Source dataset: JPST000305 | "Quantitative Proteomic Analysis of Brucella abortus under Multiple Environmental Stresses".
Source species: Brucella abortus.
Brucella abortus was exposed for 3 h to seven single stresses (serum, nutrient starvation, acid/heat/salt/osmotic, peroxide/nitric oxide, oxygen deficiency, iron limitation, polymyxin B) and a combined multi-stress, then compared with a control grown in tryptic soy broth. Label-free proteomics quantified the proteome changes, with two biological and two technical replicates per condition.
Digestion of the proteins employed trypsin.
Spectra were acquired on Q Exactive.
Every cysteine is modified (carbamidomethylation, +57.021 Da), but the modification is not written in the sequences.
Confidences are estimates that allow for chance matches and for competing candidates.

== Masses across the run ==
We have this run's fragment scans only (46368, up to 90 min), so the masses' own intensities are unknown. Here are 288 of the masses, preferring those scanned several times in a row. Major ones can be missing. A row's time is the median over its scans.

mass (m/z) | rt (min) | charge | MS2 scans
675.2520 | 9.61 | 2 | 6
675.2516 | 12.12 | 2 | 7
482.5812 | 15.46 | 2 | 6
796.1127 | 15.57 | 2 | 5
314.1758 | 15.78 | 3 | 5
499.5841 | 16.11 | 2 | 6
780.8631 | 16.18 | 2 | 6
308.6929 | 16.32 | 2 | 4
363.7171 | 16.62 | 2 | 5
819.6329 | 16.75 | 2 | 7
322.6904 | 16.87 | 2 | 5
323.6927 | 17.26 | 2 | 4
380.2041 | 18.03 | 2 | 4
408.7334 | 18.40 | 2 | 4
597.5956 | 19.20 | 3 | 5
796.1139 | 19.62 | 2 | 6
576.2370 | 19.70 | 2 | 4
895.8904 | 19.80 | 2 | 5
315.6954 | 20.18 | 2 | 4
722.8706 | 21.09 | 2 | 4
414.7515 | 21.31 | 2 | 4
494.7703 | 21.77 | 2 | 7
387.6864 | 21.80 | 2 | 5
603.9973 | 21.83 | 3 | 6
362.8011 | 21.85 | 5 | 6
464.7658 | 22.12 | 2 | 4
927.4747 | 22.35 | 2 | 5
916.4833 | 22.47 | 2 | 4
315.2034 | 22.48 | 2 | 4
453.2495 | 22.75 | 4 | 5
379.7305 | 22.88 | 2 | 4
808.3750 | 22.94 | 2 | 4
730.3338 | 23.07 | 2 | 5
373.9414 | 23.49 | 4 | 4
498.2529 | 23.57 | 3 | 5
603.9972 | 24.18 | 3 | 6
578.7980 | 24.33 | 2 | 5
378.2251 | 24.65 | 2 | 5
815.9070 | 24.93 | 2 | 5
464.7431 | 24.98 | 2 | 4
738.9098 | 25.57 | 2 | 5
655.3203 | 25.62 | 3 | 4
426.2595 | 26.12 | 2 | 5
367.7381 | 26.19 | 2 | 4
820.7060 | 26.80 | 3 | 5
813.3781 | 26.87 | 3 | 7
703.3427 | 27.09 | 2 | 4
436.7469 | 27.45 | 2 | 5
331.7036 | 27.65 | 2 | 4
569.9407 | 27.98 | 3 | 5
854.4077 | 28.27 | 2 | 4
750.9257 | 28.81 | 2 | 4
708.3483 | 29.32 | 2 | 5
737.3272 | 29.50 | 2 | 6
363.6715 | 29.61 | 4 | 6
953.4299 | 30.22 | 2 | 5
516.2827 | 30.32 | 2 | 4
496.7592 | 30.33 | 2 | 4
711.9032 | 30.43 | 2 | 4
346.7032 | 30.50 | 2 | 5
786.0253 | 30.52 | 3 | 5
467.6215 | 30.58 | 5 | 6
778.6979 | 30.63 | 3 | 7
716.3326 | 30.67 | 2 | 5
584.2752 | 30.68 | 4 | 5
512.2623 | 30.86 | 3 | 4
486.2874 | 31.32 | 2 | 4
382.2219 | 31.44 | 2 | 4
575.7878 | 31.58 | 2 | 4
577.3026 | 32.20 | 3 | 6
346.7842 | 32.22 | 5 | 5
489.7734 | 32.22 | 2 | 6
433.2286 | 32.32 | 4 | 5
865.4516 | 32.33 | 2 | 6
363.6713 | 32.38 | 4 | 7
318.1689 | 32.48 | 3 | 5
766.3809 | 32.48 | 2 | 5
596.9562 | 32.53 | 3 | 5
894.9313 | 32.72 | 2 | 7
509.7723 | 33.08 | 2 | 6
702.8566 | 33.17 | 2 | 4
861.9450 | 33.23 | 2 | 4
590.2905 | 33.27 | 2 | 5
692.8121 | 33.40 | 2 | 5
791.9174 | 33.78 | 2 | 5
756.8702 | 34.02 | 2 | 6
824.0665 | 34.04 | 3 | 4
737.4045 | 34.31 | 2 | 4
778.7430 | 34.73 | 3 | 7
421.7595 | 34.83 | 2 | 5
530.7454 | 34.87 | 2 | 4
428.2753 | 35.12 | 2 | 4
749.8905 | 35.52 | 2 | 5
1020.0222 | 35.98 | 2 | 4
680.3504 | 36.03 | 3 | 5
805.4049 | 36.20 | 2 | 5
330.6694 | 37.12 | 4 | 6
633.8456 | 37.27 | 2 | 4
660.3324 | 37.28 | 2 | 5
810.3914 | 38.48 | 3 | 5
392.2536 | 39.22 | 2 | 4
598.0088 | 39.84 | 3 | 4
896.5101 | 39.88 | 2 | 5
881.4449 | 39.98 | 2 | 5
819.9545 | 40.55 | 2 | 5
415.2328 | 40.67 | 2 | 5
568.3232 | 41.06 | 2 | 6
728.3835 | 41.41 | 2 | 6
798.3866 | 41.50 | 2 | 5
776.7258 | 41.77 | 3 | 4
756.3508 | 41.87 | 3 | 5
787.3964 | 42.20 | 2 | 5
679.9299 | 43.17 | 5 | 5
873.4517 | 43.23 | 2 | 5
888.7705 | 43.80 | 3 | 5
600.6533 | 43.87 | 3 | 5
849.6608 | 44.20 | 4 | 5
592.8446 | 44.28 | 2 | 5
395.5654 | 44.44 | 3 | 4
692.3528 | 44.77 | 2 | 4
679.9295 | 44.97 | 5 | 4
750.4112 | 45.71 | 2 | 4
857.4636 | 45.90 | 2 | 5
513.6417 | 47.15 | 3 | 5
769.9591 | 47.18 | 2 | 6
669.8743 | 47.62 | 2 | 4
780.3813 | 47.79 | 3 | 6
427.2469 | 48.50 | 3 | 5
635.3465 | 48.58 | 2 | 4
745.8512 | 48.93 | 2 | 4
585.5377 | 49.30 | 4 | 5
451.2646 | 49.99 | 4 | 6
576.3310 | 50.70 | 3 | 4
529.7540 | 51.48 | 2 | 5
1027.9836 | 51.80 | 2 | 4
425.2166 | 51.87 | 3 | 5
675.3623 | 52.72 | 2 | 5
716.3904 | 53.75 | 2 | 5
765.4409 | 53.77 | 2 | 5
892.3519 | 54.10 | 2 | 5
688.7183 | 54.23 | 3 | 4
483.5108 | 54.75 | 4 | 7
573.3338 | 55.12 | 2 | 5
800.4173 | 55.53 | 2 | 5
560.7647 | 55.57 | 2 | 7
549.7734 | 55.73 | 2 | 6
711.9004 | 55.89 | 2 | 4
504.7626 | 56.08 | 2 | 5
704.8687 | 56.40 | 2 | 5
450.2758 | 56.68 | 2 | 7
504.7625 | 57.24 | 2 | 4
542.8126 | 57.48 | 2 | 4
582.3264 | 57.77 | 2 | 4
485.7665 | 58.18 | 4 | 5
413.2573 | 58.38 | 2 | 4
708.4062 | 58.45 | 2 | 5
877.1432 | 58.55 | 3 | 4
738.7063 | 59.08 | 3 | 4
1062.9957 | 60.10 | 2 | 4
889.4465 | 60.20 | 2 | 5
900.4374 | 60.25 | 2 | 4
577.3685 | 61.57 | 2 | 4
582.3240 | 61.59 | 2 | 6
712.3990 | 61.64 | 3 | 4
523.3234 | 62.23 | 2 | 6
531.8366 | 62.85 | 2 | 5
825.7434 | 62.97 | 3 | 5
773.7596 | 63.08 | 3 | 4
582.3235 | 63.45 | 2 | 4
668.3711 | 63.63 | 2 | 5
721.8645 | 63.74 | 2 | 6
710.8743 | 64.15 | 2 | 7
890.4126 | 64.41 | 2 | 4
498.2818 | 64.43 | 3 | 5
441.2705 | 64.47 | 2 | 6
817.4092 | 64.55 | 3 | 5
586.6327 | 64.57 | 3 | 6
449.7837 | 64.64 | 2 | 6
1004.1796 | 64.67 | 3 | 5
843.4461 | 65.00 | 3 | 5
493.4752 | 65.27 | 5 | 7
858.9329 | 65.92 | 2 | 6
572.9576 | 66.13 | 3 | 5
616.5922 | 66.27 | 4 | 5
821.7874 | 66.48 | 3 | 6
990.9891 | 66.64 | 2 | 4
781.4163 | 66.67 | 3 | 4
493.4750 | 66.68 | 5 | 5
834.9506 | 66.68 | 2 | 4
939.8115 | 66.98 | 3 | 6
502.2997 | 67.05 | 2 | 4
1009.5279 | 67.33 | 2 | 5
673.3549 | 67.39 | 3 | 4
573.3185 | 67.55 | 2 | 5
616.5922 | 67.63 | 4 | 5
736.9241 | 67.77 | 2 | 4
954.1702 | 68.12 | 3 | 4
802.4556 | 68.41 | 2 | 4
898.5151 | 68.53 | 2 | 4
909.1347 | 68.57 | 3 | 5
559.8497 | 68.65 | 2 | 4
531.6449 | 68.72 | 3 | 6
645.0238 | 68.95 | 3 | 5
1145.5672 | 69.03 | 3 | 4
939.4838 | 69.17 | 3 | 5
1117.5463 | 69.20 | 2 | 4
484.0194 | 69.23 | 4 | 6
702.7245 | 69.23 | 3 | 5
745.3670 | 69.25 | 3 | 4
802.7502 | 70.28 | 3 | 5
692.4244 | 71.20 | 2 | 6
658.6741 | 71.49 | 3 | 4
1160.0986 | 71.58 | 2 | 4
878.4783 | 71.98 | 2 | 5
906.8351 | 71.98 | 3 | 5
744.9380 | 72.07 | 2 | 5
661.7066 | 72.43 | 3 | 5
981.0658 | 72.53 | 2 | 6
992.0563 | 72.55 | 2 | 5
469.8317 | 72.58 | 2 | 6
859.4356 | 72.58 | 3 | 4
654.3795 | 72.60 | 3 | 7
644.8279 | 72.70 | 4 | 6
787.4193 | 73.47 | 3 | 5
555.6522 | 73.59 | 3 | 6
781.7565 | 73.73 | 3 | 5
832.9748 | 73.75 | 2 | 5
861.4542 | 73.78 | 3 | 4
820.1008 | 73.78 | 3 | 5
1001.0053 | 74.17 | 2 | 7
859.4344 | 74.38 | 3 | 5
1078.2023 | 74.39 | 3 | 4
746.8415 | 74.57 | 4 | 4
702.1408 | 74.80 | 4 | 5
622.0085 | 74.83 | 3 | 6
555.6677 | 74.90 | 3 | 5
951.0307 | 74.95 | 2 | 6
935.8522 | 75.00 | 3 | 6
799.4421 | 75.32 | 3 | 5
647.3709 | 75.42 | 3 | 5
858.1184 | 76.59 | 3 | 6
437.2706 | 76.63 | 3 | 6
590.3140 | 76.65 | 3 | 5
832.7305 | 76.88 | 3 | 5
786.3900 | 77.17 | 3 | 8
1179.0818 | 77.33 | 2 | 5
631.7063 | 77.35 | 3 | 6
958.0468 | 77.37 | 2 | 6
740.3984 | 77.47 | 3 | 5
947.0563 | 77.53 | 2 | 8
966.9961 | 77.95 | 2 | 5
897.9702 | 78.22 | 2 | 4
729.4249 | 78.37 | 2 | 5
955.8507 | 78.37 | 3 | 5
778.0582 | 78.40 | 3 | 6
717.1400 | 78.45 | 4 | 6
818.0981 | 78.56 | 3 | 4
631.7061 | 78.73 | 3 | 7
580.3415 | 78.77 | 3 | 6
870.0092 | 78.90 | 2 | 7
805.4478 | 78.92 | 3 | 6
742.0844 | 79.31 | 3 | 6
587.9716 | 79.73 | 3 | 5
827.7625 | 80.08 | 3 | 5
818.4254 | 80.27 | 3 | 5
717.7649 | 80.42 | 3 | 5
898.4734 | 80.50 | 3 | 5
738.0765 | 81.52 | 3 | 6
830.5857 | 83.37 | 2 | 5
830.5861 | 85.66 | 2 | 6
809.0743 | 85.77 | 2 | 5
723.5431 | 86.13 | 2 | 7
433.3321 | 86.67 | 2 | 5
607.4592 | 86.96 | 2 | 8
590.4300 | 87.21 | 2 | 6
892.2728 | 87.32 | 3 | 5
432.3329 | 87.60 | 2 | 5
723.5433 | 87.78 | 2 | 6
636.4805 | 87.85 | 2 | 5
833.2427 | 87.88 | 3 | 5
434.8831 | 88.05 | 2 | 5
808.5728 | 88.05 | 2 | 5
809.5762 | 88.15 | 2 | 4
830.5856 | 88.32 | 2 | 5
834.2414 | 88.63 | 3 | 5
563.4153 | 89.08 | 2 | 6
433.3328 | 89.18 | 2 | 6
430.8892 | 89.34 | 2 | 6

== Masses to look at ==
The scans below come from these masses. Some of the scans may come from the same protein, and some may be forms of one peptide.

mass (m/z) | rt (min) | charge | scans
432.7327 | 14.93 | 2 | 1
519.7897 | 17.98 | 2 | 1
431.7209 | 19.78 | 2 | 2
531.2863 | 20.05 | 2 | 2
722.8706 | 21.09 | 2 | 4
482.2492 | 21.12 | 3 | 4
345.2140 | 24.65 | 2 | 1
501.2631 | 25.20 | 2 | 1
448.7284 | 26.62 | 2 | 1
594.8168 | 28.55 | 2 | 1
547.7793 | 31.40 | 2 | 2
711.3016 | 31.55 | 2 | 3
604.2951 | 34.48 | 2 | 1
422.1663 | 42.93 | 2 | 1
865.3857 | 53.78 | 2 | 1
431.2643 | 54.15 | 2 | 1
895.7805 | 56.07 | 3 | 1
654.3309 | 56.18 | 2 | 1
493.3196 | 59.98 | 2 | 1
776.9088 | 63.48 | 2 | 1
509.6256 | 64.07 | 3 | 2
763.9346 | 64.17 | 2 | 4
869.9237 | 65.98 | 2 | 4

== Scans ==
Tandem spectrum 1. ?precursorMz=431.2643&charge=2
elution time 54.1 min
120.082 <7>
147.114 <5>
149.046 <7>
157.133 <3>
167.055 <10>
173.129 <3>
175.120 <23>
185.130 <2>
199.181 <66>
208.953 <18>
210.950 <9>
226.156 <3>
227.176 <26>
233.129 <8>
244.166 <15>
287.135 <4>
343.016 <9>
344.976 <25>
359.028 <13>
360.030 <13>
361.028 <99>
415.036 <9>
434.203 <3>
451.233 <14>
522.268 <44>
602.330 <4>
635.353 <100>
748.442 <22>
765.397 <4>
Candidate sequences:
#1 LLLAFER (almost certain)
From: NADH:ubiquinone reductase (non-electrogenic) (BruAb2_0744, Q577N8)
Peaks accounted for: 120.082 (immonium F), 157.133 (int. LA-CO), 175.120 (y1), 185.130 (int. LA), 199.181 (a2), 227.176 (b2), 287.135 (y2-NH3), 434.203 (y3-NH3), 451.233 (y3), 522.268 (y4), 635.353 (y5), 748.442 (y6)

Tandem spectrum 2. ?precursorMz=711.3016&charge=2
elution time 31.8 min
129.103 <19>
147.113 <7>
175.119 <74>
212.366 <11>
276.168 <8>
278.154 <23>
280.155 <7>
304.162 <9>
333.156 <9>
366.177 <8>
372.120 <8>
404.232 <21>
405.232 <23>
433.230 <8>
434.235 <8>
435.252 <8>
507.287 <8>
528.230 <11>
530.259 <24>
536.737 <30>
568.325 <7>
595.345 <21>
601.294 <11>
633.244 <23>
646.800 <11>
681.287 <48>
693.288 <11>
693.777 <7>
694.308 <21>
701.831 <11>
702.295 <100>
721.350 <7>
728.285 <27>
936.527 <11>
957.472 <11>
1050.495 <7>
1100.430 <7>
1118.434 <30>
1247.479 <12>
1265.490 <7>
Candidate sequences: no peptide assigned

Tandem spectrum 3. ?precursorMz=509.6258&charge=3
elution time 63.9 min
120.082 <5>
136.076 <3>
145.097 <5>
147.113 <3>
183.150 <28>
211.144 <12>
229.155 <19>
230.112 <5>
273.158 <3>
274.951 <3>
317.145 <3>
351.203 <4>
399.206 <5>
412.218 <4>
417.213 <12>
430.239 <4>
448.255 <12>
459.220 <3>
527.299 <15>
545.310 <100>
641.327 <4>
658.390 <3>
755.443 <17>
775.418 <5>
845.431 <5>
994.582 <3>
Candidate sequences:
#1 TQSLTAGLPIPPGFK (almost certain)
From: Nucleoid-associated protein BruAb1_0033 (BruAb1_0033, Q57FY1)
Peaks accounted for: 120.082 (immonium F), 147.113 (y1), 183.150 (int. LP-CO), 211.144 (int. LP), 230.112 (b2), 273.158 (y5²⁺), 317.145 (b3), 351.203 (y3), 412.218 (b4-H2O), 448.255 (y4), 545.310 (y5), 641.327 (b7-H2O), 658.390 (y6), 755.443 (y7)

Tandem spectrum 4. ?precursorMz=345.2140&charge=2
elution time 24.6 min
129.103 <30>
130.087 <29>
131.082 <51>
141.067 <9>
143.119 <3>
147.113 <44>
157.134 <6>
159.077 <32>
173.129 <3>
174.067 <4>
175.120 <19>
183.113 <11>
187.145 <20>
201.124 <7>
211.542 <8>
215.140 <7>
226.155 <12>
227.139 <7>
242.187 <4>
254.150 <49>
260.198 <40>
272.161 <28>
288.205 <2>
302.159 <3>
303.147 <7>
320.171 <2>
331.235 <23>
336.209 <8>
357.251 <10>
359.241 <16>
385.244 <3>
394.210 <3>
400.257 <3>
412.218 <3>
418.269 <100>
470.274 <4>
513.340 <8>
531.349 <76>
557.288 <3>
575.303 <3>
Candidate sequences:
#1 GTLSALK (almost certain)
From: Nucleoid-associated protein BruAb1_0033 (BruAb1_0033, Q57FY1)
Peaks accounted for: 129.103 (y1-H2O), 130.087 (y1-NH3), 131.082 (a2), 141.067 (b2-H2O), 147.113 (y1), 159.077 (b2), 187.145 (int. TL-CO), 201.124 (y4-NH3²⁺), 215.140 (int. TL), 242.187 (y2-H2O), 254.150 (b3-H2O), 260.198 (y2), 272.161 (b3), 331.235 (y3), 336.209 (precursor-H2O²⁺), 385.244 (int. LSAL), 400.257 (y4-H2O), 412.218 (b5-H2O), 418.269 (y4), 513.340 (y5-H2O), 531.349 (y5)

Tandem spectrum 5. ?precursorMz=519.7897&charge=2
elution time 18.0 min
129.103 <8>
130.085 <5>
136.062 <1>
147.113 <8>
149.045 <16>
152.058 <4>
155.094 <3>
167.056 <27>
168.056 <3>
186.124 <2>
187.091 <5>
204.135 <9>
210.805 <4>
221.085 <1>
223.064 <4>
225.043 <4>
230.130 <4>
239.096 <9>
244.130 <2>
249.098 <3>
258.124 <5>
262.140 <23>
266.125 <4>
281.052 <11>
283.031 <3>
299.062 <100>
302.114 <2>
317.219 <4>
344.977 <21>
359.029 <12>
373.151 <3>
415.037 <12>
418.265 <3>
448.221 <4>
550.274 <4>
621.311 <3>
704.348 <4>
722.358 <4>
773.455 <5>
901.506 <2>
Candidate sequences:
#1 HQGNLATIGK (almost certain)
From: NADH:ubiquinone reductase (non-electrogenic) (BruAb2_0744, Q577N8)
Peaks accounted for: 129.103 (y1-H2O), 130.085 (y1-NH3), 147.113 (y1), 186.124 (y2-H2O), 204.135 (y2), 249.098 (b2-NH3), 266.125 (b2), 317.219 (y3), 418.265 (y4), 550.274 (b5), 621.311 (b6), 704.348 (b7-H2O), 722.358 (b7), 773.455 (y8), 901.506 (y9)

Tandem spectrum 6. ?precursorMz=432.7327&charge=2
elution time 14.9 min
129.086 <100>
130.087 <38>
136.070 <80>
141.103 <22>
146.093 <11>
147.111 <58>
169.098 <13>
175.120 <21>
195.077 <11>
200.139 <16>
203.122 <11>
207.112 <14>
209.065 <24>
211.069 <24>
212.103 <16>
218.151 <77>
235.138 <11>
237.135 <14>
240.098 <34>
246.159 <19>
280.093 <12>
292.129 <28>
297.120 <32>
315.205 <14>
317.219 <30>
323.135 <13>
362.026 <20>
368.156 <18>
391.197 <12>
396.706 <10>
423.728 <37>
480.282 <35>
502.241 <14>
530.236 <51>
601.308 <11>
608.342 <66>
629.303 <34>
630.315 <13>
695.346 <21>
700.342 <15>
Candidate sequences:
#1 QQGAYVAK (highly likely)
From: NADH:ubiquinone reductase (non-electrogenic) (BruAb2_0744, Q577N8)
Peaks accounted for: 130.087 (y1-NH3), 147.111 (y1), 200.139 (y2-H2O), 218.151 (y2), 240.098 (b2-NH3), 292.129 (int. GAY), 297.120 (b3-NH3), 317.219 (y3), 368.156 (b4-NH3), 391.197 (int. GAYV), 423.728 (precursor-H2O²⁺), 480.282 (y4), 530.236 (b5-H2O), 608.342 (y6), 629.303 (b6-H2O), 700.342 (b7-H2O)

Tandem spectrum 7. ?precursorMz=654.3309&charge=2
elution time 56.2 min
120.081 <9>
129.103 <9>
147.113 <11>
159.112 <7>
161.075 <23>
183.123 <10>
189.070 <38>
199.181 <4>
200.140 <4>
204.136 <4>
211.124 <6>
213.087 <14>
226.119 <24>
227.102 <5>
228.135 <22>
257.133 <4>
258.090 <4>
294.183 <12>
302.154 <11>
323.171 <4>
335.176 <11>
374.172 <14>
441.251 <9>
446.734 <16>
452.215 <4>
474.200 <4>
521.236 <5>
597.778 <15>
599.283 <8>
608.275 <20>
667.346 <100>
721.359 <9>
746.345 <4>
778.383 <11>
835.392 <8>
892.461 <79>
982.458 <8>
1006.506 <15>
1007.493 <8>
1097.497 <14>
Candidate sequences:
#1 GMLNPQPEFFK (almost certain)
From: Citramalate synthase (BruAb1_0698, Q57E61)
Peaks accounted for: 120.081 (immonium F), 129.103 (y1-H2O), 147.113 (y1), 161.075 (a2), 189.070 (b2), 200.140 (int. LN-CO), 226.119 (int. PQ), 227.102 (int. PE), 228.135 (int. LN), 294.183 (y2), 302.154 (b3), 323.171 (int. PQP), 374.172 (int. PEF), 441.251 (y3), 446.734 (y7²⁺), 452.215 (int. PQPE), 599.283 (int. PQPEF), 667.346 (y5), 778.383 (y6-NH3), 892.461 (y7), 1006.506 (y8)

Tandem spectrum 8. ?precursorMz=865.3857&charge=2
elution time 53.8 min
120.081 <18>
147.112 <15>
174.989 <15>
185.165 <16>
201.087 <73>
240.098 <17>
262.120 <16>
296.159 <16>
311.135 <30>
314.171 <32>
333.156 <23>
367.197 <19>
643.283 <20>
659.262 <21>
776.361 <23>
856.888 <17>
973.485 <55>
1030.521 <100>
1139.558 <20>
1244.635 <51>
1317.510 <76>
Candidate sequences:
#1 EALVDCEHFFDGYK (highly likely)
From: Citramalate synthase (BruAb1_0698, Q57E61)
Peaks accounted for: 120.081 (immonium F), 147.112 (y1), 201.087 (b2), 296.159 (b3-H2O), 314.171 (b3), 367.197 (y3), 659.262 (y10²⁺), 776.361 (y6), 1317.510 (y10)

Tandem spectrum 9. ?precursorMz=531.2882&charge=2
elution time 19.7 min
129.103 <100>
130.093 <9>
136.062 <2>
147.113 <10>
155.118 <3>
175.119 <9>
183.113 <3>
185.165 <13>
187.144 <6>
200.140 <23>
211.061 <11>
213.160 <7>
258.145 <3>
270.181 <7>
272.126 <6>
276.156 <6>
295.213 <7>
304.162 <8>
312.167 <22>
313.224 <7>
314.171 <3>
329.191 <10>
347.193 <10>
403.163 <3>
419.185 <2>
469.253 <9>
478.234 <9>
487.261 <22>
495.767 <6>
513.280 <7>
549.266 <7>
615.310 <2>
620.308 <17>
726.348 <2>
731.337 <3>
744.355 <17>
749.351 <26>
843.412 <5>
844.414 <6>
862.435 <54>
Candidate sequences:
#1 AKLEAAMAEK (almost certain)
From: Nucleoid-associated protein BruAb1_0033 (BruAb1_0033, Q57FY1)
Peaks accounted for: 129.103 (y1-H2O), 147.113 (y1), 183.113 (b2-NH3), 200.140 (b2), 258.145 (y2-H2O), 272.126 (int. EAA), 276.156 (y2), 295.213 (b3-H2O), 313.224 (b3), 314.171 (int. LEA), 347.193 (y3), 403.163 (int. EAAM), 478.234 (y4), 495.767 (y9²⁺), 549.266 (y5), 620.308 (y6), 731.337 (y7-H2O), 749.351 (y7), 862.435 (y8)

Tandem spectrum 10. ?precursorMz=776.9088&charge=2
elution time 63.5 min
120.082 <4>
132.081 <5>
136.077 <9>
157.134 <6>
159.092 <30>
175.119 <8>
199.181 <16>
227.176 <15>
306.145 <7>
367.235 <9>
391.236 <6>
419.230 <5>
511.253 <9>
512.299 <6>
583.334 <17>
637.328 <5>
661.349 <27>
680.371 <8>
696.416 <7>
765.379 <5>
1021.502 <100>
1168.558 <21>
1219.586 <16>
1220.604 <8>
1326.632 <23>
Candidate sequences:
#1 ILSAFPEDLSAYAR (highly likely)
From: NADH:ubiquinone reductase (non-electrogenic) (BruAb2_0744, Q577N8)
Peaks accounted for: 120.082 (immonium F), 136.077 (immonium Y), 175.119 (y1), 199.181 (a2), 227.176 (b2), 306.145 (int. SAF), 367.235 (b4-H2O), 419.230 (int. LSAF), 511.253 (y9²⁺), 680.371 (y6), 1021.502 (y9), 1168.558 (y10), 1326.632 (y12)

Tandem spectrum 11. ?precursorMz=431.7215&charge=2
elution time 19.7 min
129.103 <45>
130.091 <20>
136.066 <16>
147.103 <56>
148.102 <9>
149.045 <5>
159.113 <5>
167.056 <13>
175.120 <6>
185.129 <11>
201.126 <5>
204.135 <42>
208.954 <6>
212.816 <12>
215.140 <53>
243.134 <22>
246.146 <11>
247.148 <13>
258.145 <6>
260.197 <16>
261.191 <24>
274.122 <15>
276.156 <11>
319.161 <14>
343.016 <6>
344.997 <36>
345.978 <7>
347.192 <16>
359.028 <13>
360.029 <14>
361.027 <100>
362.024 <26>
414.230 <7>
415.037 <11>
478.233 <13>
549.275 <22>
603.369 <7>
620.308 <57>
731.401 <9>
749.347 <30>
Compared with scan 9, this peptide measures about 199.13 Da lighter. Shared peaks include scan 9's y2, y3, y4, y5, y6 and y7.
Candidate sequences:
#1 LEAAMAEK (almost certain)
From: Nucleoid-associated protein BruAb1_0033 (BruAb1_0033, Q57FY1)
Peaks accounted for: 129.103 (y1-H2O), 215.140 (a2), 243.134 (b2), 258.145 (y2-H2O), 274.122 (int. AAM), 276.156 (y2), 347.192 (y3), 478.233 (y4), 549.275 (y5), 620.308 (y6), 749.347 (y7)

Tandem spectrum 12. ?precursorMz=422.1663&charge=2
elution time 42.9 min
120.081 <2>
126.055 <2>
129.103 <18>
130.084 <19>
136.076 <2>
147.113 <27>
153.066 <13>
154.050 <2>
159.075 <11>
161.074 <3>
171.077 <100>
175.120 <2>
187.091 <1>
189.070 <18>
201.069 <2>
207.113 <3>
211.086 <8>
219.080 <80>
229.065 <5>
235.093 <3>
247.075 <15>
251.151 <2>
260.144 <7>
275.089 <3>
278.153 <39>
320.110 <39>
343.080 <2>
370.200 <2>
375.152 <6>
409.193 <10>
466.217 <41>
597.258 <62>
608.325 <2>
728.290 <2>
Candidate sequences:
#1 DMMGMMK (almost certain)
From: Nucleoid-associated protein BruAb1_0033 (BruAb1_0033, Q57FY1)
Peaks accounted for: 129.103 (y1-H2O), 147.113 (y1), 161.074 (int. MG-CO), 189.070 (int. MG), 219.080 (a2), 229.065 (b2-H2O), 247.075 (b2), 260.144 (y2-H2O), 278.153 (y2), 320.110 (int. MMG), 409.193 (y3), 466.217 (y4), 597.258 (y5)

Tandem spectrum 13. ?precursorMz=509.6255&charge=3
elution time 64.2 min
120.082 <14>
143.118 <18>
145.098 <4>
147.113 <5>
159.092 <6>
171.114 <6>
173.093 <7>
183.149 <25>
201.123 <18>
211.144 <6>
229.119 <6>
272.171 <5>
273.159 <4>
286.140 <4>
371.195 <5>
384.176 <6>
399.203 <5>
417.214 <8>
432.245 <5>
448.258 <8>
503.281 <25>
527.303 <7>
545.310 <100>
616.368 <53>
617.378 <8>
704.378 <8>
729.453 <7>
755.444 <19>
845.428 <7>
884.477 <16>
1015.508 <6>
Same precursor as scan 3 and at about the same time. The peaks in common include scan 3's y1, y4, y5, y5²⁺ and y7.
Candidate sequences:
#1 TQSLTAGLPIPPGFK (highly likely)
From: Nucleoid-associated protein BruAb1_0033 (BruAb1_0033, Q57FY1)
Peaks accounted for: 120.082 (immonium F), 147.113 (y1), 273.159 (y5²⁺), 399.203 (int. PPGF), 448.258 (y4), 545.310 (y5), 755.444 (y7)

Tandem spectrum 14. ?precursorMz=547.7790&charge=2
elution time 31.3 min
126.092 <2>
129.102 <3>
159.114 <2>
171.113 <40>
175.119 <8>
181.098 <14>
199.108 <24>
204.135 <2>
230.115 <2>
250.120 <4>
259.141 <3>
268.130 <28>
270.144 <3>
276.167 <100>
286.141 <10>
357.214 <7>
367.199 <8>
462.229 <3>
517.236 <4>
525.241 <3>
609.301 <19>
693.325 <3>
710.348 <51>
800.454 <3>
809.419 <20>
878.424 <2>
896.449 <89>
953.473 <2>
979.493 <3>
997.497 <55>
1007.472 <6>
Candidate sequences:
#1 PTSVTFADTR (almost certain)
From: Antifreeze protein, type I (BruAb1_1471, Q57C35)
Peaks accounted for: 171.113 (a2), 175.119 (y1), 181.098 (b2-H2O), 199.108 (b2), 259.141 (y2-NH3), 268.130 (b3-H2O), 276.167 (y2), 286.141 (b3), 367.199 (b4-H2O), 462.229 (y4), 609.301 (y5), 693.325 (y6-NH3), 710.348 (y6), 809.419 (y7), 896.449 (y8), 979.493 (y9-H2O), 997.497 (y9)

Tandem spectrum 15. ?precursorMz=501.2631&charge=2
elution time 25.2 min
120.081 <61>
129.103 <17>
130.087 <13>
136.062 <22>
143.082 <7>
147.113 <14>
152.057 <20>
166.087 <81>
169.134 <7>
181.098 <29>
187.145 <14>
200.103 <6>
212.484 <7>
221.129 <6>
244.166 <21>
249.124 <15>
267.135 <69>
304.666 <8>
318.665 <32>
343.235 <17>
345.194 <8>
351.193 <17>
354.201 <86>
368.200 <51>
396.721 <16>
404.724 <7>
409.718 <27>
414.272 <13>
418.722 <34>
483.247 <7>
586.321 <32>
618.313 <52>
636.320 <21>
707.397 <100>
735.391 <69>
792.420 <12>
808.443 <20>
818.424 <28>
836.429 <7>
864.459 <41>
Candidate sequences:
#1 HGRPTSVTF (almost certain)
From: Antifreeze protein, type I (BruAb1_1471, Q57C35)
Peaks accounted for: 120.081 (immonium F), 166.087 (y1), 249.124 (y2-H2O), 267.135 (y2), 318.665 (b6²⁺), 351.193 (b3), 368.200 (b7²⁺), 409.718 (b8-H2O²⁺), 418.722 (b8²⁺), 618.313 (b6-H2O), 636.320 (b6), 707.397 (a7), 735.391 (b7), 808.443 (a8), 818.424 (b8-H2O), 836.429 (b8), 864.459 (y8)

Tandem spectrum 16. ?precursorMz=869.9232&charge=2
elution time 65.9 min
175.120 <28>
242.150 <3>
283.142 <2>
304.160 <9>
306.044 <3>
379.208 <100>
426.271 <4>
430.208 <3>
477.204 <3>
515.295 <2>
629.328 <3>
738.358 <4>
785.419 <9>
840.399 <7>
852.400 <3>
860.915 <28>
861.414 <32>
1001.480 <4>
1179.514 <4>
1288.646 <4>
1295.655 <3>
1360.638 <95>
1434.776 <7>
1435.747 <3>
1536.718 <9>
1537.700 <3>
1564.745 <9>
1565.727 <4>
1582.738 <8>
Candidate sequences: unidentified

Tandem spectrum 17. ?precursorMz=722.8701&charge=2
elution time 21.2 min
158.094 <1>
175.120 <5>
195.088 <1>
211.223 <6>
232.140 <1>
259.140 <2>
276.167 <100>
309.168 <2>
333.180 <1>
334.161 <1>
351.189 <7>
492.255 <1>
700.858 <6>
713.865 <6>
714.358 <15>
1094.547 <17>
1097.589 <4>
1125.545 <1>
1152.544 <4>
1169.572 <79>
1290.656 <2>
Candidate sequences:
#1 HGRPTSVTFADTR (highly likely)
From: Antifreeze protein, type I (BruAb1_1471, Q57C35)
Peaks accounted for: 158.094 (y1-NH3), 175.120 (y1), 195.088 (b2), 259.140 (y2-NH3), 276.167 (y2), 333.180 (b3-H2O), 334.161 (b3-NH3), 351.189 (b3), 492.255 (b9²⁺), 713.865 (precursor-H2O²⁺), 714.358 (precursor-NH3²⁺), 1094.547 (y10), 1152.544 (b11-NH3), 1169.572 (b11), 1290.656 (y12-NH3)

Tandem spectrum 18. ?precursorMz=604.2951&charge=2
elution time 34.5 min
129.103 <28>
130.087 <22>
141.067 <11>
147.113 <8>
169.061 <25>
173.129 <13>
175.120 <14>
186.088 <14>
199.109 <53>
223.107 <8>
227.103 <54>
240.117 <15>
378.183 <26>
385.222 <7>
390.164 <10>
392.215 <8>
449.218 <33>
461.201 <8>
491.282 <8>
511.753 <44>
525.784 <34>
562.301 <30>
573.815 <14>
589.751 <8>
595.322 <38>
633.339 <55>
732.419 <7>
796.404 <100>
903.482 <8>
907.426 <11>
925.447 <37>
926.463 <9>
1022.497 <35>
Candidate sequences:
#1 ANPEYALACAK (almost certain)
From: Citramalate synthase (BruAb1_0698, Q57E61)
Peaks accounted for: 129.103 (y1-H2O), 130.087 (y1-NH3), 147.113 (y1), 169.061 (b2-NH3), 186.088 (b2), 199.109 (int. PE-CO), 227.103 (int. PE), 378.183 (y3), 390.164 (int. PEY), 449.218 (y4), 461.201 (int. PEYA), 511.753 (y9²⁺), 562.301 (y5), 633.339 (y6), 796.404 (y7), 925.447 (y8), 1022.497 (y9)

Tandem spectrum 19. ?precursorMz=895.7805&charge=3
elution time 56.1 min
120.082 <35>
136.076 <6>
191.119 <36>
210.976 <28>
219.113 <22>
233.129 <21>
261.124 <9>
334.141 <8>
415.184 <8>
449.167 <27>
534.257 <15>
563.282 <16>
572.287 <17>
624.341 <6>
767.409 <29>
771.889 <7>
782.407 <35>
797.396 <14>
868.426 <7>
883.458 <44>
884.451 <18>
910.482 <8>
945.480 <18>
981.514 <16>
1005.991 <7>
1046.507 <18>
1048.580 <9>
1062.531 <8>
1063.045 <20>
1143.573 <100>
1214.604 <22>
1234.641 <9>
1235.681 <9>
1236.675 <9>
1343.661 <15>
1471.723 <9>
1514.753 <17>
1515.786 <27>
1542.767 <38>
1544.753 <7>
Candidate sequences:
#1 AFDDILNRPATEQAPYTGTSAFATK (almost certain)
From: Citramalate synthase (BruAb1_0698, Q57E61)
Peaks accounted for: 120.082 (immonium F), 136.076 (immonium Y), 191.119 (a2), 219.113 (b2), 233.129 (int. PY-CO), 261.124 (int. PY), 334.141 (b3), 449.167 (b4), 563.282 (y11-H2O²⁺), 572.287 (y11²⁺), 624.341 (y6), 771.889 (b14²⁺), 782.407 (y8), 883.458 (y9), 945.480 (b8), 1005.991 (y19²⁺), 1046.507 (y10), 1062.531 (y20²⁺), 1143.573 (y11), 1214.604 (b11), 1343.661 (b12), 1471.723 (b13), 1514.753 (a14), 1542.767 (b14)

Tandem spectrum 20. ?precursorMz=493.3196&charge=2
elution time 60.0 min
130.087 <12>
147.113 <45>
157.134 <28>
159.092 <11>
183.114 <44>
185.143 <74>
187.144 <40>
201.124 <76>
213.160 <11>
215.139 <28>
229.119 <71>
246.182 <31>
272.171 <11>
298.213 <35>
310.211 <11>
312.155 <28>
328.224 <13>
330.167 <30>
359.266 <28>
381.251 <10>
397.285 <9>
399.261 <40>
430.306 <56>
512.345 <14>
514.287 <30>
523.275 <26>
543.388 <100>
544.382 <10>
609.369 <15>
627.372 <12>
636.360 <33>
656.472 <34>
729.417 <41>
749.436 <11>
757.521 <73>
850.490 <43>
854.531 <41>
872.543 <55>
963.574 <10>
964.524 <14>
Candidate sequences:
#1 LDTLIALVK (almost certain)
From: Citramalate synthase (BruAb1_0698, Q57E61)
Peaks accounted for: 130.087 (y1-NH3), 147.113 (y1), 187.144 (int. TL-CO), 201.124 (a2), 213.160 (int. LV), 215.139 (int. TL), 229.119 (b2), 246.182 (y2), 298.213 (int. LIA), 310.211 (int. TLI-H2O), 312.155 (b3-H2O), 328.224 (int. TLI), 330.167 (b3), 359.266 (y3), 399.261 (int. TLIA), 430.306 (y4), 543.388 (y5), 627.372 (b6), 656.472 (y6), 757.521 (y7), 854.531 (y8-H2O), 872.543 (y8)
Likely interfering peptide: ETAIVLTLLNHPR (3+), giving 272.171 (y2), 514.287 (b5), 523.275 (y4), 636.360 (y5), 850.490 (y7), 963.574 (y8)

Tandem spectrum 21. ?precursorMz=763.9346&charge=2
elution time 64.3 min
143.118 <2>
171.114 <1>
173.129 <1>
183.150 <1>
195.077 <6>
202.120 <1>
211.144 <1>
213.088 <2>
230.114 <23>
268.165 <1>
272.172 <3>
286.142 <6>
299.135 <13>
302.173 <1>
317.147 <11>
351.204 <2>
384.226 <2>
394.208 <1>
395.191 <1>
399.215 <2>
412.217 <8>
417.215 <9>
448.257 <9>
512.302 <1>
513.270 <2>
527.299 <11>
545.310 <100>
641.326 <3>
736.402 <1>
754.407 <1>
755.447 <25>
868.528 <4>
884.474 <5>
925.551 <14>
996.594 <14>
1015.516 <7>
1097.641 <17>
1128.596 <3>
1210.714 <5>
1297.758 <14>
The same neutral mass as scan 13, at another charge and at about the same time. The peaks in common include scan 13's y4, y5 and y7.
Candidate sequences:
#1 TQSLTAGLPIPPGFK (almost certain)
From: Nucleoid-associated protein BruAb1_0033 (BruAb1_0033, Q57FY1)
Peaks accounted for: 143.118 (int. GL-CO), 171.114 (int. GL), 183.150 (int. LP-CO), 202.120 (a2), 211.144 (int. LP), 213.088 (b2-NH3), 230.114 (b2), 268.165 (int. GLP), 299.135 (b3-H2O), 302.173 (int. SLT), 317.147 (b3), 351.204 (y3), 412.217 (b4-H2O), 448.257 (y4), 513.270 (b5-H2O), 545.310 (y5), 641.326 (b7-H2O), 754.407 (b8-H2O), 755.447 (y7), 868.528 (y8), 925.551 (y9), 996.594 (y10), 1097.641 (y11), 1210.714 (y12), 1297.758 (y13)

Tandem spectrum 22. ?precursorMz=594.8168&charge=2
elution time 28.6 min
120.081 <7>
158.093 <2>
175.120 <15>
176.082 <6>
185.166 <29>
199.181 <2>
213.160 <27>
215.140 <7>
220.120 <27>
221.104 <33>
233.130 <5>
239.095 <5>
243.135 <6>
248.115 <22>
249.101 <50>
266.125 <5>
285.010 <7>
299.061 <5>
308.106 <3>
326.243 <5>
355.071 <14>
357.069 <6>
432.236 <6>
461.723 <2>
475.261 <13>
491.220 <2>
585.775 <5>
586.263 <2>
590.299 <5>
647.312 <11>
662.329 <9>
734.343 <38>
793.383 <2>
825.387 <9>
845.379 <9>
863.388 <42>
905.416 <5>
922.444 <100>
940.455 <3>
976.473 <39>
Candidate sequences:
#1 VLIESGDATGAR (almost certain)
From: Citramalate synthase (BruAb1_0698, Q57E61)
Peaks accounted for: 158.093 (y1-NH3), 175.120 (y1), 185.166 (a2), 213.160 (b2), 326.243 (b3), 475.261 (y5), 647.312 (y7), 734.343 (y8), 845.379 (y9-H2O), 863.388 (y9), 976.473 (y10)
Likely interfering peptide: QHPYTEWAR (2+), giving 266.125 (b2), 432.236 (y3), 662.329 (y5), 825.387 (y6), 922.444 (y7)

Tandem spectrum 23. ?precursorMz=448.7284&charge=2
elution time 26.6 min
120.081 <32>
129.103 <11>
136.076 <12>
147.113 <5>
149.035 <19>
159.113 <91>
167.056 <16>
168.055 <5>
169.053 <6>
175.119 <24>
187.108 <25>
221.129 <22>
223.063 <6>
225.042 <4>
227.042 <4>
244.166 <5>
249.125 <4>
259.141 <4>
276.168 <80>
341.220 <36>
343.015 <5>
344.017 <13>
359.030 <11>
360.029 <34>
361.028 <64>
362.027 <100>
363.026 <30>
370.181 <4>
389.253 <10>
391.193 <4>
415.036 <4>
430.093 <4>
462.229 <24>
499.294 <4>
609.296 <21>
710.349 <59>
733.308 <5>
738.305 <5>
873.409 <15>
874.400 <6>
Relative to scan 14, this peptide measures about 198.10 Da lighter. The peaks in common include scan 14's y1, y2, y4, y5 and y6.
Candidate sequences:
#1 SVTFADTR (almost certain)
From: Antifreeze protein, type I (BruAb1_1471, Q57C35)
Peaks accounted for: 120.081 (immonium F), 159.113 (a2), 175.119 (y1), 187.108 (b2), 221.129 (int. TF-CO), 249.125 (int. TF), 259.141 (y2-NH3), 276.168 (y2), 391.193 (y3), 462.229 (y4), 609.296 (y5), 710.349 (y6)

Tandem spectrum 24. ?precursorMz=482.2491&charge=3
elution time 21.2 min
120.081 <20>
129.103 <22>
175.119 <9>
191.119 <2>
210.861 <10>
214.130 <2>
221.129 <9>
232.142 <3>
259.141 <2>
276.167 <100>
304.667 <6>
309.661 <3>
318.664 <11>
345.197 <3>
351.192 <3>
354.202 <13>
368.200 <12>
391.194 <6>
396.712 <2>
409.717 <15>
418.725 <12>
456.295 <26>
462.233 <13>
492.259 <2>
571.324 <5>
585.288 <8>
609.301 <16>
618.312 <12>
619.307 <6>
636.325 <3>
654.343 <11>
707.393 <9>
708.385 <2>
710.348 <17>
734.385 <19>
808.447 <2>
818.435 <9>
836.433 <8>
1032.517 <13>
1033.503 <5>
The same neutral mass as scan 17, in a different charge state and at about the same time. Recurring here: scan 17's b3, b9²⁺, y1 and y2.
Candidate sequences:
#1 HGRPTSVTFADTR (almost certain)
From: Antifreeze protein, type I (BruAb1_1471, Q57C35)
Peaks accounted for: 120.081 (immonium F), 175.119 (y1), 214.130 (int. GR), 259.141 (y2-NH3), 276.167 (y2), 309.661 (b6-H2O²⁺), 318.664 (b6²⁺), 351.192 (b3), 368.200 (b7²⁺), 391.194 (y3), 409.717 (b8-H2O²⁺), 418.725 (b8²⁺), 462.233 (y4), 492.259 (b9²⁺), 585.288 (b11²⁺), 609.301 (y5), 618.312 (b6-H2O), 619.307 (b6-NH3), 636.325 (b6), 654.343 (y12²⁺), 710.348 (y6), 808.447 (a8), 818.435 (b8-H2O), 836.433 (b8)

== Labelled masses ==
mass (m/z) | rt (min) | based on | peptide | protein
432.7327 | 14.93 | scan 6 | QQGAYVAK | NADH:ubiquinone reductase (non-electrogenic) (Q577N8)
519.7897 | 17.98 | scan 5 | HQGNLATIGK | NADH:ubiquinone reductase (non-electrogenic) (Q577N8)
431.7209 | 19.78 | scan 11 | LEAAMAEK | BruAb1_0033
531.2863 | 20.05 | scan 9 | AKLEAAMAEK | BruAb1_0033
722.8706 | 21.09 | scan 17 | HGRPTSVTFADTR | Antifreeze protein, type I (Q57C35)
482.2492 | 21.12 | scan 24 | HGRPTSVTFADTR | Antifreeze protein, type I (Q57C35)
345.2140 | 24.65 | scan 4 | GTLSALK | BruAb1_0033
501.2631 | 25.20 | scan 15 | HGRPTSVTF | Antifreeze protein, type I (Q57C35)
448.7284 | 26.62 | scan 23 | SVTFADTR | Antifreeze protein, type I (Q57C35)
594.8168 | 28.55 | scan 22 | VLIESGDATGAR | Citramalate synthase (Q57E61)
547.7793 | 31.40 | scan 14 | PTSVTFADTR | Antifreeze protein, type I (Q57C35)
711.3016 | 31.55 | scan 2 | unlabelled | -
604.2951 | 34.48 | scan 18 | ANPEYALACAK | Citramalate synthase (Q57E61)
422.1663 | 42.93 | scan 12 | DMMGMMK | BruAb1_0033
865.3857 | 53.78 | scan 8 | EALVDCEHFFDGYK | Citramalate synthase (Q57E61)
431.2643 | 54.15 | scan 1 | LLLAFER | NADH:ubiquinone reductase (non-electrogenic) (Q577N8)
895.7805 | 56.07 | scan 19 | AFDDILNRPATEQAPYTGTSAFATK | Citramalate synthase (Q57E61)
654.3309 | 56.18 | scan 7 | GMLNPQPEFFK | Citramalate synthase (Q57E61)
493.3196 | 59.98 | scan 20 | LDTLIALVK | Citramalate synthase (Q57E61)
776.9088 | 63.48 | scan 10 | ILSAFPEDLSAYAR | NADH:ubiquinone reductase (non-electrogenic) (Q577N8)
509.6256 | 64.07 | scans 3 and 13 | TQSLTAGLPIPPGFK | BruAb1_0033
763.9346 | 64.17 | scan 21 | TQSLTAGLPIPPGFK | BruAb1_0033
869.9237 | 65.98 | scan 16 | unlabelled | -

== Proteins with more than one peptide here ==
- Scans 1, 5, 6 and 10: 4 peptides of NADH:ubiquinone reductase (non-electrogenic) (BruAb2_0744, Q577N8). These scans cover residues 140-146, 209-222, 323-330 and 349-358 of its 424 residues.
- Scans 3, 4, 9, 11, 12, 13 and 21: 5 peptides of Nucleoid-associated protein BruAb1_0033 (BruAb1_0033, Q57FY1). These scans cover residues 3-9, 47-53 and 80-104 of its 107 residues.
- Scans 7, 8, 18, 19, 20 and 22: 6 peptides of Citramalate synthase (BruAb1_0698, Q57E61). These scans cover residues 138-162, 279-303, 361-369, 391-401 and 487-498 of its 537 residues.
- Scans 14, 15, 17, 23 and 24: 4 peptides of Antifreeze protein, type I (BruAb1_1471, Q57C35). These scans cover residues 96-108 of its 114 residues.